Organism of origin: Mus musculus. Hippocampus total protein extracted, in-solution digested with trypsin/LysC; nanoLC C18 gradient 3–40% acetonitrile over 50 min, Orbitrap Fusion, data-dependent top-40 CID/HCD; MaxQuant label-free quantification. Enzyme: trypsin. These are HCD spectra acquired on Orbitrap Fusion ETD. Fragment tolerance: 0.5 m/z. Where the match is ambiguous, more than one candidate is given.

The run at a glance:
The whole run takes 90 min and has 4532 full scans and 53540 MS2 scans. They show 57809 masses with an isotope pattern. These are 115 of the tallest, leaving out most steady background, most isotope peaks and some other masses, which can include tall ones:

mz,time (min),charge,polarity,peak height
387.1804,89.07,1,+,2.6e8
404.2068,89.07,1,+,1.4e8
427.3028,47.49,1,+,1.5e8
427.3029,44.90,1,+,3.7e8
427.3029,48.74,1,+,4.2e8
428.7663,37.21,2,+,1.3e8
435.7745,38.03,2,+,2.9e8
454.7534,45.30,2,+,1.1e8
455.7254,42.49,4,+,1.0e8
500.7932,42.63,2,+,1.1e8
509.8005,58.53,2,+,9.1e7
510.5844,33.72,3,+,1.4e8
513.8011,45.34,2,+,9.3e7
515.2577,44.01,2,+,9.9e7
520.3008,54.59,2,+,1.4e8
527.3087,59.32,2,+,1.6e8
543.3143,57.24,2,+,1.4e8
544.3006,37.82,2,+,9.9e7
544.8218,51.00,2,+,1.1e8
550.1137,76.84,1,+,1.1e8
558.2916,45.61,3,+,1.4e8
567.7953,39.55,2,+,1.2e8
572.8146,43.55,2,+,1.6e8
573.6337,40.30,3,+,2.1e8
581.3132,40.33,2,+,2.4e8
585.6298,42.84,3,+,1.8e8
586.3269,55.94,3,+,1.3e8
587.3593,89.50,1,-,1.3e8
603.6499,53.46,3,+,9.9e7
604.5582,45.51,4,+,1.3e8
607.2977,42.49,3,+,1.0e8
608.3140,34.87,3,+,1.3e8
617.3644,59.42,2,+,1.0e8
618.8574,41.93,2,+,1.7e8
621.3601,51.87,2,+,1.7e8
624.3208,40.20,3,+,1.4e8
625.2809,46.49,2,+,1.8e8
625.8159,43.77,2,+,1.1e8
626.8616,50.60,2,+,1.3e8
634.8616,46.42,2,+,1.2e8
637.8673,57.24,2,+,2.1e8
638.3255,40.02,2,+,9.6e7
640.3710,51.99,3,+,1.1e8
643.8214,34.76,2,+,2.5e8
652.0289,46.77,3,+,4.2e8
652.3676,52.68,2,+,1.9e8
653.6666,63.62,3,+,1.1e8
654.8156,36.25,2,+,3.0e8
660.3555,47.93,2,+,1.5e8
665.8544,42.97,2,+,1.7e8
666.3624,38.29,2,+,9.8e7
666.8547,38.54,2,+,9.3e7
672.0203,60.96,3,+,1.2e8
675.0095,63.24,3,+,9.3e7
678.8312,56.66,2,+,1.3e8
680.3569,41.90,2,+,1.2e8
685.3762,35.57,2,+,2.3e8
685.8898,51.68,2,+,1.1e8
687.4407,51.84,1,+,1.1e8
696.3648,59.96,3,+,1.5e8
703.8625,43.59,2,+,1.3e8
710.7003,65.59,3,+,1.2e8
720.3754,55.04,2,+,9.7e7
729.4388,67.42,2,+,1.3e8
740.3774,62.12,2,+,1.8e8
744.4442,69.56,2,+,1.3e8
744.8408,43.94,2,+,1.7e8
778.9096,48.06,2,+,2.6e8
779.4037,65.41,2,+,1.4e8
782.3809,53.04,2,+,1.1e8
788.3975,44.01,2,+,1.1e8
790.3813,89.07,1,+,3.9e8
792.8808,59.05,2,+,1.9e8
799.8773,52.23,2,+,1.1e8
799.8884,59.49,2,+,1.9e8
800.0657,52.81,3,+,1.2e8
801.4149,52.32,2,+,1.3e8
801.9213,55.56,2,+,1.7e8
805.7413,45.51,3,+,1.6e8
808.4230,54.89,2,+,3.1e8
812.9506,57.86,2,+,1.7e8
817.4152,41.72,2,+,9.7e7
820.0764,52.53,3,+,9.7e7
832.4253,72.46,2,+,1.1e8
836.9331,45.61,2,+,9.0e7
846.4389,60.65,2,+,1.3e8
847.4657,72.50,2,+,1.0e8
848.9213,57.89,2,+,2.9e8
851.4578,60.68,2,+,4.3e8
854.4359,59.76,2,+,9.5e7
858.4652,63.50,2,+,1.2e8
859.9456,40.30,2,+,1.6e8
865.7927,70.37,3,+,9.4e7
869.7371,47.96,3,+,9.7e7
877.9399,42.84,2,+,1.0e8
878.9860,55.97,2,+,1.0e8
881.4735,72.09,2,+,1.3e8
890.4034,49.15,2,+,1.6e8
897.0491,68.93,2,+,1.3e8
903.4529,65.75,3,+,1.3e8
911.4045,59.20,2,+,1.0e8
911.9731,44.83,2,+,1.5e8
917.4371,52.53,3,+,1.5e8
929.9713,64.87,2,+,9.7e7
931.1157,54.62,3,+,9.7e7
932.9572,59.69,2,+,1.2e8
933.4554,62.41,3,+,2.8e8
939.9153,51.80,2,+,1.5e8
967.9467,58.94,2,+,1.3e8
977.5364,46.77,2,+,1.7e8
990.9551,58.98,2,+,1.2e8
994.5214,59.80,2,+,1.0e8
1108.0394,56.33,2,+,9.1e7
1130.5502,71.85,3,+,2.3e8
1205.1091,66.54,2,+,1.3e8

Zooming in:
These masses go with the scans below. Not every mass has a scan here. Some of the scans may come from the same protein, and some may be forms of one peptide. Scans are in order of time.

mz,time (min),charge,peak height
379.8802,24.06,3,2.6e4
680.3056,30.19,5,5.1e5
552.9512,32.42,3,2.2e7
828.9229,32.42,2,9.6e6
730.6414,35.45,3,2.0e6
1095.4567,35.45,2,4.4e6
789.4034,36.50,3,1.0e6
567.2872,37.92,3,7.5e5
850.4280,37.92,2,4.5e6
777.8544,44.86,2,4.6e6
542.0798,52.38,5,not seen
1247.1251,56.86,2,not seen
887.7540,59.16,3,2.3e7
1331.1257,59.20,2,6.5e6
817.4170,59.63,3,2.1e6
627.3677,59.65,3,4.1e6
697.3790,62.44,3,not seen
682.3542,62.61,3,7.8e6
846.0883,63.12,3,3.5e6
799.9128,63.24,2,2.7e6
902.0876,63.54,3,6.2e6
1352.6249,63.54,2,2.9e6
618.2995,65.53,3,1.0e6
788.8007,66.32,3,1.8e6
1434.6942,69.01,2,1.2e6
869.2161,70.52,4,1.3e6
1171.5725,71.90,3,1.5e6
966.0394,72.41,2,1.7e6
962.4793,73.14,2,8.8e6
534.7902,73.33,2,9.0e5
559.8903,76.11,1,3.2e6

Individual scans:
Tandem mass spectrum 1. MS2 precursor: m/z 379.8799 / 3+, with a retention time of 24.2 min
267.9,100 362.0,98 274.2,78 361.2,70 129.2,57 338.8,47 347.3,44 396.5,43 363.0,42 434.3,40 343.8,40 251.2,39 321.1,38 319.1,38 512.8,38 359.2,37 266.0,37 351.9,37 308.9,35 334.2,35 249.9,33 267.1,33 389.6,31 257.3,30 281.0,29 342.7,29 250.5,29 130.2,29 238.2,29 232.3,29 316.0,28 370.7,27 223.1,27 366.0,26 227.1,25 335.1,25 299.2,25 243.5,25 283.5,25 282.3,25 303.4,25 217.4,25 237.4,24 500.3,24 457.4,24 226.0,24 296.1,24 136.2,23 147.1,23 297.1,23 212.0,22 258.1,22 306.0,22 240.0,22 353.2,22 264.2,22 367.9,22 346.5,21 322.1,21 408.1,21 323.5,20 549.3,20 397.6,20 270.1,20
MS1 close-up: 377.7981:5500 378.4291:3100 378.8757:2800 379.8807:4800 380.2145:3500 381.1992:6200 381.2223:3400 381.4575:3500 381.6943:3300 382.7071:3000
Interpreted peaks: y1 +K = 147.1; y3 +SL = 347.3; b2 +KQ = 257.3; b5++ +QYK = 338.8; b6++ +D = 396.5; b2++ or y1-H2O = 129.2; imm(Y) = 136.2
Interpretation: KQQYKDSLK
Probability: 0.90
Alternative assignments: none in contention
Protein: Glutamate receptor ionotropic, NMDA 2B (Grin2b, Q01097)

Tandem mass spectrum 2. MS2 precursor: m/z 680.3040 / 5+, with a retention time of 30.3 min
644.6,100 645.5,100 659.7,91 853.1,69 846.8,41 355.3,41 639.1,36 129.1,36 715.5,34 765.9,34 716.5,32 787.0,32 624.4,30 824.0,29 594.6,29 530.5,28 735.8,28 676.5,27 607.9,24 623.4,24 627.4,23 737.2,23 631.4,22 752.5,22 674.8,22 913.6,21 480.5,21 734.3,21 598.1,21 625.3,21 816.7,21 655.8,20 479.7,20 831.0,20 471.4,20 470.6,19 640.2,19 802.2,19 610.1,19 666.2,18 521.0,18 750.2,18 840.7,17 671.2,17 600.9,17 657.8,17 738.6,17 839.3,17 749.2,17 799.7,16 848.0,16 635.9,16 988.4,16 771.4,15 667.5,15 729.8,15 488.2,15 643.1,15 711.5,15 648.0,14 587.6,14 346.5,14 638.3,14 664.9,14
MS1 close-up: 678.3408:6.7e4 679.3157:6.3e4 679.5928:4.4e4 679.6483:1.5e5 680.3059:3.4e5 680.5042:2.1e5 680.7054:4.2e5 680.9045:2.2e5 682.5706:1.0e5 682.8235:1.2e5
Interpreted peaks: -
Interpretation: unidentified

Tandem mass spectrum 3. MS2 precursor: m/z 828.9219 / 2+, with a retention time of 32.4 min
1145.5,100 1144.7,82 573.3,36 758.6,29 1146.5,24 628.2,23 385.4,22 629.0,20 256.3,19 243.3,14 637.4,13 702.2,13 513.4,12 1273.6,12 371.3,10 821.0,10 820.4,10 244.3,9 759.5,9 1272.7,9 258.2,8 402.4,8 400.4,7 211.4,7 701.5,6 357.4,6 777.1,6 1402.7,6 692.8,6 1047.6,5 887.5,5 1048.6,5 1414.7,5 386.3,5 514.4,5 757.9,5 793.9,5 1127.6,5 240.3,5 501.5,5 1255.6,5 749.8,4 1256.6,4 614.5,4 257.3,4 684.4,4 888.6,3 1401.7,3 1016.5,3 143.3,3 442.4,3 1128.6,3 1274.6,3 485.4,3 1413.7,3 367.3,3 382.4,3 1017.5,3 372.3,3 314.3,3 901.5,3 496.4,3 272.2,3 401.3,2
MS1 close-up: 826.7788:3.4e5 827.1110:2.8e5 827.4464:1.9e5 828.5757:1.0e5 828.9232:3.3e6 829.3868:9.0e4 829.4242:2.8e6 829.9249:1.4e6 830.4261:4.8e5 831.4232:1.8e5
Interpreted peaks: y3 +RPK = 400.4; y4 +T = 501.5; y5 +L = 614.5; y7 +GS = 758.6; y8 +E = 887.5; y9 +C[+57.0215] = 1047.6; y10 +P = 1144.7; y10++ = 573.3; y11 +Q = 1272.7; y13++ +LE = 757.9; b2 +AA = 143.3; b3 +L = 256.3; b4 +E = 385.4; b5 +Q = 513.4; b13 = 1413.7; y3-H2O = 382.4; y10-NH3 = 1127.6; y11-NH3 = 1255.6; b4-H2O = 367.3; b5-NH3 = 496.4; a4 = 357.4; a5 = 485.4; b4 M+1 = 386.3; y3 M+1 = 401.3; b5 M+1 = 514.4; y7 M+1 = 759.5; y8 M+1 = 888.6; y11-NH3 M+1 = 1256.6
Interpretation: AALEQPC[+57.0215]EGSLTRPK
Probability: 0.99
Alternative assignments: none in contention
Protein: Complexin-2 (Cplx2, P84086)

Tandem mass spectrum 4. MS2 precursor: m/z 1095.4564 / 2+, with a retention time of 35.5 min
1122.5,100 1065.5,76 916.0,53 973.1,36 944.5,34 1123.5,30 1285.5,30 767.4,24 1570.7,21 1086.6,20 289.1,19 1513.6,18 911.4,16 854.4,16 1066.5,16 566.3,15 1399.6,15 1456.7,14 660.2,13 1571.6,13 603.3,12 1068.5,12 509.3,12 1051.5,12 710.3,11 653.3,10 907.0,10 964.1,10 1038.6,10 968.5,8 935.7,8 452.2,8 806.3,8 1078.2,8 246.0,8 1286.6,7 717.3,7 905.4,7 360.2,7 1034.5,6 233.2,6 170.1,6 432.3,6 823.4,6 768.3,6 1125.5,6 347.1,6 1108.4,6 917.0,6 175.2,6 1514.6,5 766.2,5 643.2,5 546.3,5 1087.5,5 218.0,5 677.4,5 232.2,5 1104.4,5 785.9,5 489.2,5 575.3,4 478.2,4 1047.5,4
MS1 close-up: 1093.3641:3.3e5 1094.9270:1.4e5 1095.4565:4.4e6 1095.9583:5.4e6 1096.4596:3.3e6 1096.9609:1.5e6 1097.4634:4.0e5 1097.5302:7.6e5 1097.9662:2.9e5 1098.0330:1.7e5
Interpreted peaks: y1 +R = 175.2; y2 +G = 232.2; y3 +G = 289.1; y4 +Y = 452.2; y5 +G = 509.3; y6 +G = 566.3; y7 +S = 653.3; y8 +G = 710.3; y9 +G = 767.4; y10 +S = 854.4; y11 +G = 911.4; y12 +G = 968.5; y13 +P = 1065.5; y14 +G = 1122.5; y15 +Y = 1285.5; y15++ = 643.2; y16 +N = 1399.6; y17 +G = 1456.7; y18 +G = 1513.6; y19 +G = 1570.7; y19++ = 785.9; y21++ +PY = 916.0; y22++ +G = 944.5; y23++ +G = 973.1; y24++ +M = 1038.6; b2 +NM = 246.0; b4 +GG = 360.2; b7 +PYG = 677.4; b10 +GGN = 905.4; b11 +Y = 1068.5; b12 +G = 1125.5; y13-H2O = 1047.5; y14-H2O = 1104.4; y21-H2O++ = 907.0; y23-H2O++ = 964.1; b6-NH3 = 603.3; b7-NH3 = 660.2; b8-NH3 = 717.3; b11-NH3 = 1051.5; b12-NH3 = 1108.4; a2 = 218.0; precursor-H2O++ = 1086.6; y9 M+1 = 768.3; y13 M+1 = 1066.5; y14 M+1 = 1123.5; y15 M+1 = 1286.6; y18 M+1 = 1514.6; y19 M+1 = 1571.6
Interpretation: NMGGPYGGGNYGPGGSGGSGGYGGR
Probability: 0.99
Alternative assignments: none in contention
Protein: Heterogeneous nuclear ribonucleoproteins A2/B1 (Hnrnpa2b1, O88569)

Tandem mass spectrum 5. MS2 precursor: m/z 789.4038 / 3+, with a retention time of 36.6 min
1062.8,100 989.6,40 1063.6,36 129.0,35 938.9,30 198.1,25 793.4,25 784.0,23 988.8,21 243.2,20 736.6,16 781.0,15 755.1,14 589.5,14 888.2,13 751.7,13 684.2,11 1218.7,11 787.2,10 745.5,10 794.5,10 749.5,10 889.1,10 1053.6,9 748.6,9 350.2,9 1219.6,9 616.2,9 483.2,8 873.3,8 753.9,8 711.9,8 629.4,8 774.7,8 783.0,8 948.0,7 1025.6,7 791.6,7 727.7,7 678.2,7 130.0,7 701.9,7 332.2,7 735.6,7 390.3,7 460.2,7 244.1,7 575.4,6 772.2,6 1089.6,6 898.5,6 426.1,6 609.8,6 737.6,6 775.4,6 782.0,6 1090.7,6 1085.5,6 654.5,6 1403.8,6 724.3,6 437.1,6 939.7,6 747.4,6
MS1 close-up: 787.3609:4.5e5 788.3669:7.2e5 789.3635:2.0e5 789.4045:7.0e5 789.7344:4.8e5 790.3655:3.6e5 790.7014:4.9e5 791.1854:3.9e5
Interpreted peaks: y3 +NAK = 332.2; y7 = 745.5; y10 +TDK = 1089.6; y11 +E = 1218.7; y11++ = 609.8; y13++ +AI = 701.9; y15++ +VA = 787.2; y17++ +SD = 888.2; y18++ +T = 938.9; y20++ +FT = 1062.8; y21+++ +K = 751.7; b2 +[+57.0215]-GK = 243.2; b3 +F = 390.3; b9++ = 483.2; b14++ = 747.4; y20-H2O++ = 1053.6; y11 M+1 = 1219.6
Interpretation: [+57.0215]-GKFTTSDVAAIETDKEGVQNAK
Probability: 0.65
Alternative assignments: other 0.35
Protein: Hexokinase-1 (Hk1, P17710), if the peptide is right

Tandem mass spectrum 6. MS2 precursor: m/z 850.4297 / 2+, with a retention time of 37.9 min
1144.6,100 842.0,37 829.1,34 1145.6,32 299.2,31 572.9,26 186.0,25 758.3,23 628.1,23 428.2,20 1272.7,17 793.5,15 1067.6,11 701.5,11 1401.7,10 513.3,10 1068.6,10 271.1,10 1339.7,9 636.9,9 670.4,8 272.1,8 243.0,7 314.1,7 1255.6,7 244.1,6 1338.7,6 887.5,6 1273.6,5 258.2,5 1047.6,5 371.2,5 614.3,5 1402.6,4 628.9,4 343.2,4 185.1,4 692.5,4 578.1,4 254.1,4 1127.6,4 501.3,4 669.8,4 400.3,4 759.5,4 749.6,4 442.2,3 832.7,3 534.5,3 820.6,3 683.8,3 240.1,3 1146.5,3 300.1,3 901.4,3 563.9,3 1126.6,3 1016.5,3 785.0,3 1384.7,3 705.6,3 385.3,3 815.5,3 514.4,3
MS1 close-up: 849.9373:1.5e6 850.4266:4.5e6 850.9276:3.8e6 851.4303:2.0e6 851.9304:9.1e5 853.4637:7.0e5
Against scan 3, this peptide measures about 43.02 Da heavier. The peaks in common include scan 3's y4, y5, y8, y9, y10, y10++ and y11. Moved by the same mass: scan 3's b2 to 186.0, b3 to 299.2, b4 to 428.2.
Interpreted peaks: y4 = 501.3; y5 +L = 614.3; y8 +EGS = 887.5; y9 +C[+57.0215] = 1047.6; y10 +P = 1144.6; y10++ = 572.9; y11 +Q = 1272.7; y11++ = 636.9; y12 +E = 1401.7; y14++ +AL = 793.5; b2 +[+43.0058]-AA = 186.0; b3 +L = 299.2; b4 +E = 428.2; y10-H2O = 1126.6; y10-NH3 = 1127.6; y11-NH3 = 1255.6; y12-NH3 = 1384.7; a3 = 271.1; y6 or y12++ = 701.5; y13++ or y7 = 758.3; y10 M+1 = 1145.6; y11 M+1 = 1273.6; y12 M+1 = 1402.6
Interpretation: [+43.0058]-AALEQPC[+57.0215]EGSLTRPK
Probability: 0.90
Alternative assignments: none in contention
Protein: Complexin-2 (Cplx2, P84086)

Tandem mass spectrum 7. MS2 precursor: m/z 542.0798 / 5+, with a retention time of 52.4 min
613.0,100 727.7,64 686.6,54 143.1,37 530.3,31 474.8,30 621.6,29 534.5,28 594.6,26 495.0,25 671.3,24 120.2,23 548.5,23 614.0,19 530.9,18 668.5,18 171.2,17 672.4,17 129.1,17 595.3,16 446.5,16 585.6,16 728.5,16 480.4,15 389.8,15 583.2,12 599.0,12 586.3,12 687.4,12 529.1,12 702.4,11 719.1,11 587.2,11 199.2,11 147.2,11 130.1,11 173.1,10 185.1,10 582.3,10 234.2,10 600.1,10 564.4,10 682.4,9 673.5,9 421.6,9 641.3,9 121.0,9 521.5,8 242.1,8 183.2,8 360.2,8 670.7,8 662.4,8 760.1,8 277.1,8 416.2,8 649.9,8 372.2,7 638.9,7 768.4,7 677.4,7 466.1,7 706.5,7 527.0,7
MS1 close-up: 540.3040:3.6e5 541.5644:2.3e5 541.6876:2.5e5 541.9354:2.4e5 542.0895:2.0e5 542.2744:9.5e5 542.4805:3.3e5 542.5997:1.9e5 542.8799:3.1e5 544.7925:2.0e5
Interpreted peaks: y1 +K = 147.2; y3 +NV = 360.2; y6 +DNI = 702.4; y10++ = 530.3; y12++ +FE = 668.5; y19+++ = 727.7; b6 = 641.3; b7++ +H = 389.8; b8++ +L = 446.5; b9++ +G = 474.8; b10++ +F = 548.5; b11++ +E = 613.0; b12++ +F = 686.6; b13++ +F = 760.1; y1-H2O = 129.1; b12-H2O++ = 677.4; y9++ or y13+++ = 495.0; imm(F) = 120.2
Interpretation: GRQLADHLGFEFFEASAKDNINVK
Probability: 0.99
Alternative assignments: none in contention
Protein: Ras-related protein Rab-3A (Rab3a, P63011)

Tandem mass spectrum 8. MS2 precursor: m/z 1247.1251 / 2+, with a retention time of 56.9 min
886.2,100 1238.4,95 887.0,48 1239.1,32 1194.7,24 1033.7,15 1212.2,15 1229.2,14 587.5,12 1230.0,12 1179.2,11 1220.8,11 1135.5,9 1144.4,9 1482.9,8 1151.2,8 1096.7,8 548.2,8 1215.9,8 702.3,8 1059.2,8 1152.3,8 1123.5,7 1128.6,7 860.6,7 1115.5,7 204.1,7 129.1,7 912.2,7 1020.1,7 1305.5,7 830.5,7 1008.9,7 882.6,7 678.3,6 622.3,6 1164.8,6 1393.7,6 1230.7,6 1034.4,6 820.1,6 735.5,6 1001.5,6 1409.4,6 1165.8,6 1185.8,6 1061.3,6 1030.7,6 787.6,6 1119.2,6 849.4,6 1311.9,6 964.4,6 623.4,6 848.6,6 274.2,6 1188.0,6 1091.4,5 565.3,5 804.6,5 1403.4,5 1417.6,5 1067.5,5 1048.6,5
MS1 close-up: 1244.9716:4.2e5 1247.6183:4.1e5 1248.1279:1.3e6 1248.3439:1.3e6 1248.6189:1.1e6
Interpreted peaks: y5 = 587.5; y6 +D = 702.3; y7 +K = 830.5; y13 = 1482.9; y18++ = 1033.7; b5 = 565.3; b6 +L = 678.3; b7 +G = 735.5; b8 +F = 882.6; b11 +EFF = 1305.5; y1-H2O = 129.1; b5-NH3 = 548.2; b12-NH3 = 1417.6; precursor-H2O++ = 1238.4; precursor-NH3++ = 1239.1
Interpretation: QLADHLGFEFFEASAKDNINVK
Probability: 0.99
Alternative assignments: none in contention
Protein: Ras-related protein Rab-3A (Rab3a, P63011)

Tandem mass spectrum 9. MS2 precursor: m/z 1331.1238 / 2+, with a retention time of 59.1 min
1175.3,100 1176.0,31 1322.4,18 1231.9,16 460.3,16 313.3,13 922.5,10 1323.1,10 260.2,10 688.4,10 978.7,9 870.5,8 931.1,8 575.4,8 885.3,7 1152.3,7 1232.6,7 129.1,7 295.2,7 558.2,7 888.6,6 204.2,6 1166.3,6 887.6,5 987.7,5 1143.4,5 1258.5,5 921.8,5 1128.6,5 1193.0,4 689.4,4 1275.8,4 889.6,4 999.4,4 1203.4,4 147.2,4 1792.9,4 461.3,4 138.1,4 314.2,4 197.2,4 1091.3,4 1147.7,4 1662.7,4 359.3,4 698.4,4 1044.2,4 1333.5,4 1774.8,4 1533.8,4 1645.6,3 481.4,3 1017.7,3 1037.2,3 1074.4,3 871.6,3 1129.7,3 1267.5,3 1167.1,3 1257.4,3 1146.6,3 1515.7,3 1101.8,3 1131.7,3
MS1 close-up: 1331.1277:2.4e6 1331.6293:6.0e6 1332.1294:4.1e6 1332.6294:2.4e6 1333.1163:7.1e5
Interpreted peaks: y1 +K = 147.2; y2 +L = 260.2; y3 +V = 359.3; y4 +T = 460.3; y5 +D = 575.4; y6 +L = 688.4; y8 +SI = 888.6; y9 +E = 1017.7; y10 +E = 1146.6; y11 +E = 1275.8; y13 +EE = 1533.8; y14 +E = 1662.7; y21++ = 1175.3; y22++ +I = 1231.9; b3 +KAI = 313.3; b5 +PA = 481.4; b7 +GC[+57.0215] = 698.4; b9 +GD = 870.5; b10 +E = 999.4; b12 +EE = 1257.4; y1-H2O = 129.1; y5-NH3 = 558.2; y15-NH3 = 1774.8; b3-H2O = 295.2; b18-H2O++ = 978.7; precursor-H2O++ = 1322.4; precursor-NH3++ = 1323.1; y4 M+1 = 461.3; y6 M+1 = 689.4; y8 M+1 = 889.6
Interpretation: KAIPAGC[+57.0215]GDEEEEEEESILDTVLK
Probability: 0.99
Alternative assignments: none in contention
Protein: Complexin-2 (Cplx2, P84086)

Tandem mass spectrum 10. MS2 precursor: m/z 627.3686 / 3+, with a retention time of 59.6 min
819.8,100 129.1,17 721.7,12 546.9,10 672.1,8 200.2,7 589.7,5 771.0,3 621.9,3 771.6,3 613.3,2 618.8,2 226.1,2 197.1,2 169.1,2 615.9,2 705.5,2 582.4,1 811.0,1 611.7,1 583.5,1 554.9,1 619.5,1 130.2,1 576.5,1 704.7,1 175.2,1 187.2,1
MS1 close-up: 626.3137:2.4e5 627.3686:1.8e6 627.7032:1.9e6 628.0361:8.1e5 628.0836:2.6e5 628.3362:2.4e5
Interpreted peaks: y13++ = 672.1; y14++ +V = 721.7; y15++ +V = 771.0; y16++ +P = 819.8; y16+++ = 546.9; y17+++ +K = 589.7; b2-NH3 = 226.1
Interpretation: [+43.0058]-AKPVVSFIAGITAPPGRR
Probability: 0.35
Alternative assignments: other 0.65
Protein: Succinate--CoA ligase [ADP/GDP-forming] subunit alpha, mitochondrial (Suclg1, Q9WUM5), if the peptide is right

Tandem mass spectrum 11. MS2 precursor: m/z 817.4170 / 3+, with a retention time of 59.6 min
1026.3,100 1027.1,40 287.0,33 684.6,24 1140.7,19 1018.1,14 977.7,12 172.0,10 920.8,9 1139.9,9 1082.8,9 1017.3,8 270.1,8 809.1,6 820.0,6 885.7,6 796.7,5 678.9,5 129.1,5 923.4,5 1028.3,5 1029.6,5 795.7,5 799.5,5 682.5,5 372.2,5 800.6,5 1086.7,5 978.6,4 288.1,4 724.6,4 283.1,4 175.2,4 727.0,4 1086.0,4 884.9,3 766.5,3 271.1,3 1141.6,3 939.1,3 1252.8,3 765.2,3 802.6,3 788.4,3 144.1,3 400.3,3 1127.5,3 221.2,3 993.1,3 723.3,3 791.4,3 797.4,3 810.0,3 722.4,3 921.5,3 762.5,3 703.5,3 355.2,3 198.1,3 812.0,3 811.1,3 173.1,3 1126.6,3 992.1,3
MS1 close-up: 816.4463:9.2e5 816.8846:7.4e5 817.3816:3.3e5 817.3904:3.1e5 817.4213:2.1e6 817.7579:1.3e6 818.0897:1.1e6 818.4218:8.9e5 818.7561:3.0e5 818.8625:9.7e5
Interpreted peaks: y1 +R = 175.2; y7 = 795.7; y10 +TDK = 1139.9; y11 +I = 1252.8; y13++ +AE = 727.0; y14++ +A = 762.5; y17++ +AMN = 920.8; y18++ +N = 977.7; y19++ +P = 1026.3; y19+++ = 684.6; y20++ +L = 1082.8; b1 +[+43.0058]-Q = 172.0; b2 +D = 287.0; b3 +L = 400.3; y19-H2O++ = 1017.3; a3 = 372.2
Interpretation: [+43.0058]-QDLPNAMNAAEITDKLGLHSLR
Probability: 0.90
Alternative assignments: none in contention
Protein: ADP-ribosylation factor 1 (Arf1, P84078) (or a close relative)

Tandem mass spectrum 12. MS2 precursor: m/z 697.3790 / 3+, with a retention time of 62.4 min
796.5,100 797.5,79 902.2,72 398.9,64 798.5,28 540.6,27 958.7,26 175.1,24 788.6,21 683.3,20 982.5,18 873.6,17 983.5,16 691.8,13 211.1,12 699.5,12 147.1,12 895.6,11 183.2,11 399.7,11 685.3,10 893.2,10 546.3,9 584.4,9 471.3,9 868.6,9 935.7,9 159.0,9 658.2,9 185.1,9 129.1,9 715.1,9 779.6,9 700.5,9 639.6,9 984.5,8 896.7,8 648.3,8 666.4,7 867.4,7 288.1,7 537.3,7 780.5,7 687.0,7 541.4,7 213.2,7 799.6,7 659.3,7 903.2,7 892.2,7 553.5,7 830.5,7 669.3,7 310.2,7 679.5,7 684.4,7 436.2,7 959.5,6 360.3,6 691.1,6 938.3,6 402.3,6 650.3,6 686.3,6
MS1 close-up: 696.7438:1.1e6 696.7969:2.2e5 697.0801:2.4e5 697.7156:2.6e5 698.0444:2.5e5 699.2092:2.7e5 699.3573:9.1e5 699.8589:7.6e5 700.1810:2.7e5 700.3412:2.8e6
Interpreted peaks: y11++ = 658.2; y12++ +I = 715.1; y13++ +F = 788.6; y15++ +GL = 873.6; y16++ +G = 902.2; b2 +[+43.0058]-MI = 288.1; b4 +GG = 402.3; b8 = 938.3; y6-NH3 = 699.5; y13-H2O++ = 779.6; y16-H2O++ = 893.2; a1 = 147.1; y1 or b1 = 175.1; y17+++ or b17+++ = 639.6; y17++ or b17++ = 958.7
Interpretation: [+43.0058]-MIGGLFIYNHKGEVLISR
Probability: 0.85
Alternative assignments: other 0.15
Protein: AP-2 complex subunit mu (Ap2m1, P84091)

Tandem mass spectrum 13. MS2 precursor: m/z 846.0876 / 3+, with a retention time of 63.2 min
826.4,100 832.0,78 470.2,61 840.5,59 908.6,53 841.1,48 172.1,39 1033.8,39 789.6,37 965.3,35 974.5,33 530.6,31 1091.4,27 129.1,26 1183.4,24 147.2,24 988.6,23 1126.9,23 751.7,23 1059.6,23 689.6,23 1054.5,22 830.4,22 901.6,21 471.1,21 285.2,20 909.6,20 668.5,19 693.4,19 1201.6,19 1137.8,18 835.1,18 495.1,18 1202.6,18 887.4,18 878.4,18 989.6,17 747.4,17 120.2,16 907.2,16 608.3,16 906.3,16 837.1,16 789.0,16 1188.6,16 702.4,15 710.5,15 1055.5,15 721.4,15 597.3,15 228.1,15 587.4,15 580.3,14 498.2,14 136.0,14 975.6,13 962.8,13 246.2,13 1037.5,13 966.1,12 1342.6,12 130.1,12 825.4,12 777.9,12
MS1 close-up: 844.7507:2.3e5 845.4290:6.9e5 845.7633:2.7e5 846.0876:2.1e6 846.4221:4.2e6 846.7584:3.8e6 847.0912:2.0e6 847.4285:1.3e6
Compared with scan 8, the neutral mass is about 43.01 Da heavier. Recurring here: that scan's y5, y6, y7 and y18++. Shifted by that mass: scan 8's b5 to 608.3, b6 to 721.4.
Interpreted peaks: y1 +K = 147.2; y2 +V = 246.2; y5 +NIN = 587.4; y6 +D = 702.4; y7 +K = 830.4; y8 +A = 901.6; y9 +S = 988.6; y10 +A = 1059.6; y10++ = 530.6; y11 +E = 1188.6; y12++ +F = 668.5; y16++ = 908.6; y17++ +L = 965.3; y18++ +H = 1033.8; y18+++ = 689.6; y19++ +D = 1091.4; y20++ +A = 1126.9; y20+++ = 751.7; b1 +[+43.0058]-Q = 172.1; b2 +L = 285.2; b5 +ADH = 608.3; b6 +L = 721.4; b9 +GFE = 1054.5; b10 +F = 1201.6; y1-H2O = 129.1; y2-H2O = 228.1; b9-NH3 = 1037.5; a5 = 580.3; y13+++ or y9++ = 495.1; precursor-H2O+++ = 840.5; imm(F) = 120.2; y9 M+1 = 989.6; b9 M+1 = 1055.5; b10 M+1 = 1202.6
Interpretation: [+43.0058]-QLADHLGFEFFEASAKDNINVK
Probability: 0.90
Alternative assignments: none in contention
Protein: Ras-related protein Rab-3A (Rab3a, P63011)

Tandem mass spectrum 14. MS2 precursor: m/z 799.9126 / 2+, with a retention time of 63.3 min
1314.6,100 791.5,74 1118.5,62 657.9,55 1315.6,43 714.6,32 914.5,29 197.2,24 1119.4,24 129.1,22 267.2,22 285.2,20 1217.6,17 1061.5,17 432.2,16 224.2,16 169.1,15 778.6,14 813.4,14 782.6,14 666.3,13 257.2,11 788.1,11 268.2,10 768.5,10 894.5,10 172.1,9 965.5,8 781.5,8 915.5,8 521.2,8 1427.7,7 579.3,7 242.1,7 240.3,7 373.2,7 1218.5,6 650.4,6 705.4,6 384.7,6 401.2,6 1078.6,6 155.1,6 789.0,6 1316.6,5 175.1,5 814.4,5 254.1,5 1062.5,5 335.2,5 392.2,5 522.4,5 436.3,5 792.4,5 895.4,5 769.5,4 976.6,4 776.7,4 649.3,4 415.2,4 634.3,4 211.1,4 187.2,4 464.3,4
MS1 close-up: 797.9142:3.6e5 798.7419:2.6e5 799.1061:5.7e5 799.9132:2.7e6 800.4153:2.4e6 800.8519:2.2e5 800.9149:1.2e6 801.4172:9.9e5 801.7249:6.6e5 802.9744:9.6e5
Interpreted peaks: y1 +R = 175.1; y2 +C[+57.0215] = 335.2; y3 +P = 432.2; y4 +F = 579.3; y5 +S = 666.3; y6 +F = 813.4; y7 +T = 914.5; y8 +F = 1061.5; y9 +G = 1118.5; y10 +V = 1217.6; y11 +P = 1314.6; y11++ = 657.9; y12 +L = 1427.7; y12++ = 714.6; b1 +[+43.0058]-K = 172.1; b2 +L = 285.2; y3-NH3 = 415.2; y5-NH3 = 649.3; y12-H2O++ = 705.4; b2-H2O = 267.2; b4-NH3 = 464.3; b5-NH3 = 521.2; b7-H2O = 768.5; a2 = 257.2; y6 M+1 = 814.4; y7 M+1 = 915.5; y8 M+1 = 1062.5; y9 M+1 = 1119.4; y10 M+1 = 1218.5; y11 M+1 = 1315.6
Interpretation: [+43.0058]-KLPVGFTFSFPC[+57.0215]R
Probability: 0.90
Alternative assignments: none in contention
Protein: Hexokinase-1 (Hk1, P17710)

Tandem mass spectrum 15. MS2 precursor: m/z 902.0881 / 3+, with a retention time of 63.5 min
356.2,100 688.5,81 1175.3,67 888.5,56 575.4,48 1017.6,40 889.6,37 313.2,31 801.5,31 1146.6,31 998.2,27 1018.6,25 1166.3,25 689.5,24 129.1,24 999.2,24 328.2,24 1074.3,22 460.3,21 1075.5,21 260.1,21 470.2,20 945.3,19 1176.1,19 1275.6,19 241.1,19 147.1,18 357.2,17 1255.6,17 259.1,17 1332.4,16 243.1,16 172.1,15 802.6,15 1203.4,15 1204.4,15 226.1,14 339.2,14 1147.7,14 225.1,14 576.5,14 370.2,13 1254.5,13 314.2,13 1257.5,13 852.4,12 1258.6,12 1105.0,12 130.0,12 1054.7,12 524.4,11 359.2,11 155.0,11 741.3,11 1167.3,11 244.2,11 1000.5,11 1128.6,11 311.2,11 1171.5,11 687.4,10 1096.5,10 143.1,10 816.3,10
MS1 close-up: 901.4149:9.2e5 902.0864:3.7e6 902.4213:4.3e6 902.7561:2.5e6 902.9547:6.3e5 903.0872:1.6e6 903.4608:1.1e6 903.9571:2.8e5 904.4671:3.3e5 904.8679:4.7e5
Relative to scan 9, the neutral mass is about 43.01 Da heavier. Shared peaks include that scan's y4, y5, y6, y8, y9, y10, y11 and y21++. Moved by the same mass: scan 9's b3 to 356.2, b5 to 524.4, b7 to 741.3.
Interpreted peaks: y1 +K = 147.1; y2 +L = 260.1; y3 +V = 359.2; y4 +T = 460.3; y5 +D = 575.4; y6 +L = 688.5; y7 +I = 801.5; y8 +S = 888.5; y9 +E = 1017.6; y10 +E = 1146.6; y11 +E = 1275.6; y21++ = 1175.3; b1 +[+43.0058]-K = 172.1; b2 +A = 243.1; b3 +I = 356.2; b5 +PA = 524.4; b7 +GC[+57.0215] = 741.3; b11 = 1171.5; y10-H2O = 1128.6; b2-H2O = 225.1; b3-NH3 = 339.2; a3 = 328.2; b3 M+1 = 357.2; y5 M+1 = 576.5; y6 M+1 = 689.5; y7 M+1 = 802.6; y8 M+1 = 889.6; y9 M+1 = 1018.6; y10 M+1 = 1147.7
Interpretation: [+43.0058]-KAIPAGC[+57.0215]GDEEEEEEESILDTVLK
Probability: 0.85
Alternative assignments: K[+43.0058]AIPAGC[+57.0215]GDEEEEEEESILDTVLK 0.05
The fragments leave the site open.
Protein: Complexin-2 (Cplx2, P84086)

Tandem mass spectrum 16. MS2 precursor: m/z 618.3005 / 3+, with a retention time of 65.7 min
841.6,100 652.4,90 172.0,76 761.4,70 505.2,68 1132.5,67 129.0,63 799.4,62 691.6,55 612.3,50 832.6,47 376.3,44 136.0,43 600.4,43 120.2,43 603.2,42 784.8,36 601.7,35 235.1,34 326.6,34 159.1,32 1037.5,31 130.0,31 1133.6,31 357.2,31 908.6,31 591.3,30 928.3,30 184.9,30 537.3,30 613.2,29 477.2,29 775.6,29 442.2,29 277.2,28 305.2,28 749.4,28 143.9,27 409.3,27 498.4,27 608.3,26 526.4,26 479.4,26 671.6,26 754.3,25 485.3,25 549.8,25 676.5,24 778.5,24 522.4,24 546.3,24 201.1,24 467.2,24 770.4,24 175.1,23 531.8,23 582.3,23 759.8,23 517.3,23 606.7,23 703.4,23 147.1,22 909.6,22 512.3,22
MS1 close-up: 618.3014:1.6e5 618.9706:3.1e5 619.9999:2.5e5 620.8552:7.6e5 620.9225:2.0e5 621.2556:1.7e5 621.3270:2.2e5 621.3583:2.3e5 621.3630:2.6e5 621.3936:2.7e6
Compared with scan 13, this peptide measures about 683.36 Da lighter. Recurring here: scan 13's b1, b5 and y1. Moved by the same mass, divided by the ion's charge: scan 13's y9 to 305.2 (y3 here), y10 to 376.3 (y4 here), y11 to 505.2 (y5 here), y19++ to 749.4 (y13++ here), y20++ to 784.8 (y14++ here).
Interpreted peaks: y1 +K = 147.1; y3 +SA = 305.2; y4 +A = 376.3; y5 +E = 505.2; y6 +F = 652.4; y7 +F = 799.4; y8 +E = 928.3; y10 +GF = 1132.5; y12++ +HL = 691.6; y13++ +D = 749.4; y14++ +A = 784.8; y15++ +L = 841.6; b1 +[+43.0058]-Q = 172.0; b5 = 608.3; b10++ = 601.7; y1-H2O = 129.0; y2-NH3 = 201.1; b6-H2O = 703.4; precursor-H2O+++ = 612.3; imm(F) = 120.2; y10 M+1 = 1133.6
Interpretation: [+43.0058]-QLADHLGFEFFEASAK
Probability: 0.85
Alternative assignments: other 0.15
Protein: Ras-related protein Rab-3A (Rab3a, P63011)

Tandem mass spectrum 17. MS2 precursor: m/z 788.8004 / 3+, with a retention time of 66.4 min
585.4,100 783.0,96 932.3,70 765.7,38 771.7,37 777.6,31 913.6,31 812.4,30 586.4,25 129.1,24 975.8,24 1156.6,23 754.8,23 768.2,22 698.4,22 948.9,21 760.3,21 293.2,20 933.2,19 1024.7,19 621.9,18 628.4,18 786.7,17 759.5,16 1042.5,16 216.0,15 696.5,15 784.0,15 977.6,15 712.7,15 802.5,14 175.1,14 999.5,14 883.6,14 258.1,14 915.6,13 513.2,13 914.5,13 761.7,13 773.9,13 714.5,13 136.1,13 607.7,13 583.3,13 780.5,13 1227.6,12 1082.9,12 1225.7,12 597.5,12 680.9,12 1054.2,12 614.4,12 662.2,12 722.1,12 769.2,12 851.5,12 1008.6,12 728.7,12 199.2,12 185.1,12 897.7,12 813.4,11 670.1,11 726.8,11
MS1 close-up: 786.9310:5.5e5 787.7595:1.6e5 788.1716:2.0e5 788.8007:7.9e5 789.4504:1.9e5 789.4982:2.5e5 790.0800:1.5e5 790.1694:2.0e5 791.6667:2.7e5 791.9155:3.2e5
Interpreted peaks: y1 +R = 175.1; y5 = 585.4; y5++ = 293.2; y6 +I = 698.4; y7 +N = 812.4; y8 +T = 913.6; y9 +E = 1042.5; y10 +N = 1156.6; y11 +A = 1227.6; y11++ = 614.4; y17++ = 948.9; b5 = 597.5; b6 +V = 696.5; b9 +LTN = 1024.7; a2 = 199.2; precursor-H2O+++ = 783.0; y5 M+1 = 586.4; y7 M+1 = 813.4; y8 M+1 = 914.5
Interpretation: ILKLEVLTNLANETNIPTVLR
Probability: 0.99
Alternative assignments: none in contention
Protein: AP-3 complex subunit beta-2 (Ap3b2, Q9JME5)

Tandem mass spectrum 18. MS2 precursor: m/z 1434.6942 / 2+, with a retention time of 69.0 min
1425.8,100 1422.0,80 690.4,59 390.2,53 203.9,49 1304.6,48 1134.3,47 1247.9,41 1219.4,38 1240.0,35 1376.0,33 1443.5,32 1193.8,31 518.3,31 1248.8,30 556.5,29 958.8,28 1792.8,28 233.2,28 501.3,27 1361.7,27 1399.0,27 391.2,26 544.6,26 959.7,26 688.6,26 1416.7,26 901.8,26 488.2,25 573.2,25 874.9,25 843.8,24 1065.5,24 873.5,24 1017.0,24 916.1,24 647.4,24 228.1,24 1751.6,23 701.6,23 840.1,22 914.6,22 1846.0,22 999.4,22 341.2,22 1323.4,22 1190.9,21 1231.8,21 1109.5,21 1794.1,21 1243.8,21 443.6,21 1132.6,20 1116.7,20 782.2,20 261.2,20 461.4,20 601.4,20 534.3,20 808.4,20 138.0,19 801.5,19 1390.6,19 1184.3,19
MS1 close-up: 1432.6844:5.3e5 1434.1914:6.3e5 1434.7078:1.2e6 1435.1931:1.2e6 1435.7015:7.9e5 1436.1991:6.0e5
Interpreted peaks: y2 +GK = 203.9; y3 +W = 390.2; y4 +Q = 518.3; y5 +E = 647.4; y18++ = 1134.3; y20++ +GL = 1219.4; y21++ +G = 1247.9; y22++ +I = 1304.6; b2 +LF = 261.2; b5 +IGG = 488.2; b6 +L = 601.4; b7 +S = 688.6; b10 +FET = 1065.5; b21++ = 1240.0; b23++ +WG = 1361.7; y4-NH3 = 501.3; a2 = 233.2; precursor-H2O++ = 1425.8
Interpretation: LFIGGLSFETTEESLRN[+0.9840]YYEQWGK
Probability: 0.35
Alternative assignments: other 0.65
Protein: Heterogeneous nuclear ribonucleoproteins A2/B1 (Hnrnpa2b1, O88569), if the peptide is right

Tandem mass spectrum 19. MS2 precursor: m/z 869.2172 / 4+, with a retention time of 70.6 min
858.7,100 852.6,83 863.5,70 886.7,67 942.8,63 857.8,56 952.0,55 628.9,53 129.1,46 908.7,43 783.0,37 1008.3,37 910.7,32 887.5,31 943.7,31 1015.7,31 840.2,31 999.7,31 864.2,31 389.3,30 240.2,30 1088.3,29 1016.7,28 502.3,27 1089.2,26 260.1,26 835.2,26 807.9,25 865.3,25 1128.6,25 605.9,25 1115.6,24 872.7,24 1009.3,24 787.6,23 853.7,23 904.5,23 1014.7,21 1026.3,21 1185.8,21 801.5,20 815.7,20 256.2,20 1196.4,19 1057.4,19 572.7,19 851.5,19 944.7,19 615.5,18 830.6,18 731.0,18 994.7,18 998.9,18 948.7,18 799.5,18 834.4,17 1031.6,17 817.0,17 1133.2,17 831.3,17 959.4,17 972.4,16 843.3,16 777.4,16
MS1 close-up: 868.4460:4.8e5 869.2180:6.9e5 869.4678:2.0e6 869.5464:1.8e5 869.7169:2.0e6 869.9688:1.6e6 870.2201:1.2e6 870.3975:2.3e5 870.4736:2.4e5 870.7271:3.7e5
Interpreted peaks: y2 +KL = 260.1; y3 +E = 389.3; y4 +I = 502.3; y5 +L = 615.5; y7 +AL = 799.5; y8 +S = 886.7; y10 +GA = 1014.7; y12 +GG = 1128.6; y13 +G = 1185.8; y17++ = 830.6; b2 +[+43.0058]-IV = 256.2; b9 = 1015.7; b10++ +K = 572.7; b14++ = 787.6; b16++ +GL = 872.7; b17+++ +A = 605.9; b18++ +S = 952.0; b19++ +I = 1008.3; b20++ +C[+57.0215] = 1088.3; b22+++ +NG = 783.0; b25+++ +GGG = 840.2; a1 = 129.1
Interpretation: [+43.0058]-IVVHMAHALKPGEFGLASIC[+57.0215]NGGGGASALLIEKL
Probability: 0.20
Alternative assignments: IVVHMAHALK[+43.0058]PGEFGLASIC[+57.0215]NGGGGASALLIEKL 0.05; other 0.75
The fragments leave the site open.
Protein: Acetyl-CoA acetyltransferase, mitochondrial (Acat1, Q8QZT1), if the peptide is right

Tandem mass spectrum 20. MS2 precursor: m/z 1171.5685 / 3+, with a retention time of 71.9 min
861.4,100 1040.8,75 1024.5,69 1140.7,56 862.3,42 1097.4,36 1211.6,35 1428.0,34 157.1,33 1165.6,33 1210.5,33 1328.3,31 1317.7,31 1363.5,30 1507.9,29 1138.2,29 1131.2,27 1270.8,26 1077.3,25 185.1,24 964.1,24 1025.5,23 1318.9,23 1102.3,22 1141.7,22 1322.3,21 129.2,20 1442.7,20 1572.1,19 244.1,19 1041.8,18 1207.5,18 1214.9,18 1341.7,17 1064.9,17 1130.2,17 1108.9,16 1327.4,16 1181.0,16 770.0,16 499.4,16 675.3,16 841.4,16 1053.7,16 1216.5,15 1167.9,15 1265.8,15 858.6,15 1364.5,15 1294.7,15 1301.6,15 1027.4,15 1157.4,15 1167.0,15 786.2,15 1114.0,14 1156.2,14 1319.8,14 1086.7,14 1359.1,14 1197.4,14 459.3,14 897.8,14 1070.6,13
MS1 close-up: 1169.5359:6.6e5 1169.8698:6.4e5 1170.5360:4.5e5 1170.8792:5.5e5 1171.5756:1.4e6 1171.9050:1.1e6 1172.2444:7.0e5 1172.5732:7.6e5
Interpreted peaks: y4 = 459.3; y6 +SE = 675.3; y8 +GE = 861.4; y11 +M[+15.9949]WF = 1341.7; y12 +T = 1442.7; y18++ = 1040.8; y19++ +I = 1097.4; y20++ +S = 1140.7; y21++ +I = 1197.4; y22++ +F = 1270.8; y23++ +N[+0.9840] = 1328.3; y24++ +A = 1363.5; y25++ +Q = 1428.0; y26++ +C[+57.0215] = 1507.9; y27++ +E = 1572.1; b2 +AI = 185.1; b5 +ANE = 499.4; b10-H2O = 1102.3; b11-NH3 = 1216.5; b23-H2O++ = 1317.7; a2 or y1-H2O = 157.1; b16++ or b8 = 858.6; b20++ or y28+++ = 1086.7; precursor-H2O+++ = 1165.6; y8 M+1 = 862.3
Interpretation: AIANEC[+57.0215]QAN[+0.9840]FISIKGPELLTM[+15.9949]WFGESEANVR
Probability: 0.50
Alternative assignments: AIANEC[+57.0215]QAN[+0.9840]FISIKGPELLTMW[+15.9949]FGESEANVR 0.25; AIANEC[+57.0215]Q[+0.9840]ANFISIKGPELLTM[+15.9949]WFGESEANVR 0.10; other 0.15
The fragments leave the site open.
Protein: Transitional endoplasmic reticulum ATPase (Vcp, Q01853)

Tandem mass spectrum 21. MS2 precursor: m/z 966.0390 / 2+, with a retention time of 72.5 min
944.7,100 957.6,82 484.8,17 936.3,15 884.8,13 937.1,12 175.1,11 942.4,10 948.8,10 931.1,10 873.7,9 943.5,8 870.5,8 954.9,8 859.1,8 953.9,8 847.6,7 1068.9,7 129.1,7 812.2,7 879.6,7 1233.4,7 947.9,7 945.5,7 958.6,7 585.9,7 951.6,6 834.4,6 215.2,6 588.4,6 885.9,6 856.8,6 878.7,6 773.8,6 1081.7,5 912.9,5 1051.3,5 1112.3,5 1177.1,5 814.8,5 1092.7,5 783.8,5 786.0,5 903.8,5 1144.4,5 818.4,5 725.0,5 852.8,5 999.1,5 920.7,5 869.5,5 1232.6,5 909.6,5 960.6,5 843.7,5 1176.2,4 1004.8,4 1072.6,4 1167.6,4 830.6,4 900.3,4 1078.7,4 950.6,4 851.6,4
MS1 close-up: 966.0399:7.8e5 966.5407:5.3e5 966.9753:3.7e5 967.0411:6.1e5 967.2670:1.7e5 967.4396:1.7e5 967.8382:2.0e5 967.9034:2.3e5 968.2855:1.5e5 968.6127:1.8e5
Interpreted peaks: y1 +R = 175.1; y8++ = 484.8; y10++ +SD = 585.9; b10 = 1232.6; y8-H2O = 950.6; y8-NH3 = 951.6
Interpretation: [+43.0058]-FLSQIESDRLALLQVR
Probability: 0.30
Alternative assignments: other 0.70
Protein: Hexokinase-1 (Hk1, P17710) (or a close relative), if the peptide is right

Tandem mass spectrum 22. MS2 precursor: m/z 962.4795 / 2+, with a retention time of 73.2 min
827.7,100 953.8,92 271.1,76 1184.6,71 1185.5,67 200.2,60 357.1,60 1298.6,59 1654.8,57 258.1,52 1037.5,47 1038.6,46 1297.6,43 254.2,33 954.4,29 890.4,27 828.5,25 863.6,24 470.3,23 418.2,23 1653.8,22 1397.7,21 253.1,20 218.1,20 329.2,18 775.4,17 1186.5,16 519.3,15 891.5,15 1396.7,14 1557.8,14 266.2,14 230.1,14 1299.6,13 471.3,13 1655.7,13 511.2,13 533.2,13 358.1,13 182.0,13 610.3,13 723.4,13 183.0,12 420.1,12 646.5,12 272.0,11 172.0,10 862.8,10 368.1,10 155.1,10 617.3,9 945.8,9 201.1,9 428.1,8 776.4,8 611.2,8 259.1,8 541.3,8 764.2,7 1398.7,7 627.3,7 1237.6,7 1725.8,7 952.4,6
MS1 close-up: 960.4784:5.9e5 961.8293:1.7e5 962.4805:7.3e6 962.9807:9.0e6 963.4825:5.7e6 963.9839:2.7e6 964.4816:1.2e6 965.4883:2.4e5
Interpreted peaks: y2 +AK = 218.1; y4 +SI = 418.2; y5 +D = 533.2; y6 +L = 646.5; y7 +E = 775.4; y8 +D = 890.4; y9 +F = 1037.5; y9++ = 519.3; y10 +F = 1184.6; y11 +L = 1297.6; y12 +V = 1396.7; y14 +PC[+57.0215] = 1653.8; y14++ = 827.7; b3 +QAA = 271.1; b4 +P = 368.1; b6 +C[+57.0215]V = 627.3; b2-H2O = 182.0; b3-H2O = 253.1; b3-NH3 = 254.2; b5-NH3 = 511.2; b6-NH3 = 610.3; b7-NH3 = 723.4; a2 = 172.0; b2 or y2-H2O = 200.2; precursor-H2O++ = 953.8; precursor-NH3++ = 954.4; y7 M+1 = 776.4; y8 M+1 = 891.5; y10 M+1 = 1185.5
Interpretation: QAAPC[+57.0215]VLFFDELDSIAK
Probability: 0.99
Alternative assignments: none in contention
Protein: Transitional endoplasmic reticulum ATPase (Vcp, Q01853)

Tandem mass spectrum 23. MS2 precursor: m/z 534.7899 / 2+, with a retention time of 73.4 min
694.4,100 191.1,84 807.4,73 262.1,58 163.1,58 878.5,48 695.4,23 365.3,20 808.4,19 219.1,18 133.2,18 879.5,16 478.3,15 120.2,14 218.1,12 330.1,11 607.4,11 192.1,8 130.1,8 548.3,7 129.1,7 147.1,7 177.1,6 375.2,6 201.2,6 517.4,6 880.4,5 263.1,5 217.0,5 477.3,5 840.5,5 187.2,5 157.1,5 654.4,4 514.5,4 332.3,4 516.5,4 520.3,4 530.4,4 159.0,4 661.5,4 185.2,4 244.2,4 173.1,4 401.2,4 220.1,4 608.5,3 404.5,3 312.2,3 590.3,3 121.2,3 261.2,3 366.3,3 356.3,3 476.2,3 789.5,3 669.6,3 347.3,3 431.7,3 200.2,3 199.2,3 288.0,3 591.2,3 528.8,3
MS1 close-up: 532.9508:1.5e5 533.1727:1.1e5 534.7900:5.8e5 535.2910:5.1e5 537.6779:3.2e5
Interpreted peaks: y1 +K = 147.1; y2 +A = 218.1; y3 +F = 365.3; y4 +L = 478.3; y5 +E = 607.4; y6 +S = 694.4; y7 +I = 807.4; y8 +A = 878.5; b1 +[+43.0058]-F = 191.1; b2 +A = 262.1; b3 +I = 375.2; y1-H2O = 129.1; y1-NH3 = 130.1; y2-H2O = 200.2; y2-NH3 = 201.2; y5-NH3 = 590.3; y7-H2O = 789.5; b2-H2O = 244.2; a1 = 163.1; imm(F) = 120.2; y3 M+1 = 366.3; y5 M+1 = 608.5; y6 M+1 = 695.4; y7 M+1 = 808.4; y8 M+1 = 879.5
Interpretation: [+43.0058]-FAISELFAK
Probability: 0.85
Alternative assignments: other 0.15
Protein: Nucleolin (Ncl, P09405)

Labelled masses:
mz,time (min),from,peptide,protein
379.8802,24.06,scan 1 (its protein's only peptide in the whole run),KQQYKDSLK,Grin2b (rests on one peptide)
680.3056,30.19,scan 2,unknown,-
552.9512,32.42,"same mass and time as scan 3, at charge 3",AALEQPC[+57.0215]EGSLTRPK,Cplx2
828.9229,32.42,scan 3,AALEQPC[+57.0215]EGSLTRPK,Cplx2
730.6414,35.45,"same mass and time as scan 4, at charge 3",NMGGPYGGGNYGPGGSGGSGGYGGR,Hnrnpa2b1
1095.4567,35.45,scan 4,NMGGPYGGGNYGPGGSGGSGGYGGR,Hnrnpa2b1
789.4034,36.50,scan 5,[+57.0215]-GKFTTSDVAAIETDKEGVQNAK (uncertain),"Hk1, if the peptide is right"
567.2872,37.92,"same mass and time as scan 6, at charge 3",[+43.0058]-AALEQPC[+57.0215]EGSLTRPK,Cplx2
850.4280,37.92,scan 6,[+43.0058]-AALEQPC[+57.0215]EGSLTRPK,Cplx2
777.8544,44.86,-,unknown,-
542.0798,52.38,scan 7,GRQLADHLGFEFFEASAKDNINVK,Rab3a
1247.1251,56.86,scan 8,QLADHLGFEFFEASAKDNINVK,Rab3a
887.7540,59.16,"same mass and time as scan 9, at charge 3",KAIPAGC[+57.0215]GDEEEEEEESILDTVLK,Cplx2
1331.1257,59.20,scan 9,KAIPAGC[+57.0215]GDEEEEEEESILDTVLK,Cplx2
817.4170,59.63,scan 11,[+43.0058]-QDLPNAMNAAEITDKLGLHSLR,Arf1 (or a close relative)
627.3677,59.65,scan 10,[+43.0058]-AKPVVSFIAGITAPPGRR (only a guess),"Suclg1, if the peptide is right"
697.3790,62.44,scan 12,[+43.0058]-MIGGLFIYNHKGEVLISR,Ap2m1
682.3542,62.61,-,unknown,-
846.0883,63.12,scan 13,[+43.0058]-QLADHLGFEFFEASAKDNINVK,Rab3a
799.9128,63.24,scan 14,[+43.0058]-KLPVGFTFSFPC[+57.0215]R,Hk1
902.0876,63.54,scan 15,[+43.0058]-KAIPAGC[+57.0215]GDEEEEEEESILDTVLK (site uncertain),Cplx2
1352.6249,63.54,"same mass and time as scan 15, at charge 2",[+43.0058]-KAIPAGC[+57.0215]GDEEEEEEESILDTVLK (site uncertain),Cplx2
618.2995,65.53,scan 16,[+43.0058]-QLADHLGFEFFEASAK,Rab3a
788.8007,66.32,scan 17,ILKLEVLTNLANETNIPTVLR,Ap3b2
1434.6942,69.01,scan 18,LFIGGLSFETTEESLRN[+0.9840]YYEQWGK (only a guess),"Hnrnpa2b1, if the peptide is right"
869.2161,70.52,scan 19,[+43.0058]-IVVHMAHALKPGEFGLASIC[+57.0215]NGGGGASALLIEKL (only a guess),"Acat1, if the peptide is right"
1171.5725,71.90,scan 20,AIANEC[+57.0215]QAN[+0.9840]FISIKGPELLTM[+15.9949]WFGESEANVR (site uncertain),Vcp
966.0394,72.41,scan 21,[+43.0058]-FLSQIESDRLALLQVR (only a guess),"Hk1 (or a close relative), if the peptide is right"
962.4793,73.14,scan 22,QAAPC[+57.0215]VLFFDELDSIAK,Vcp
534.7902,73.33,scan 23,[+43.0058]-FAISELFAK,Ncl
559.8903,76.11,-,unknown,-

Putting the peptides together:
- Scans 3, 6, 9 and 15: 2 peptides of Complexin-2 (Cplx2, P84086). These scans cover residues 84-122 of its 134 residues.
- Scans 7, 8, 13 and 16: 3 peptides of Ras-related protein Rab-3A (Rab3a, P63011). These scans cover residues 150-173 of its 220 residues.
- Scans 20 and 22: 2 peptides of Transitional endoplasmic reticulum ATPase (Vcp, Q01853). These scans cover residues 530-560 and 568-584 of its 806 residues.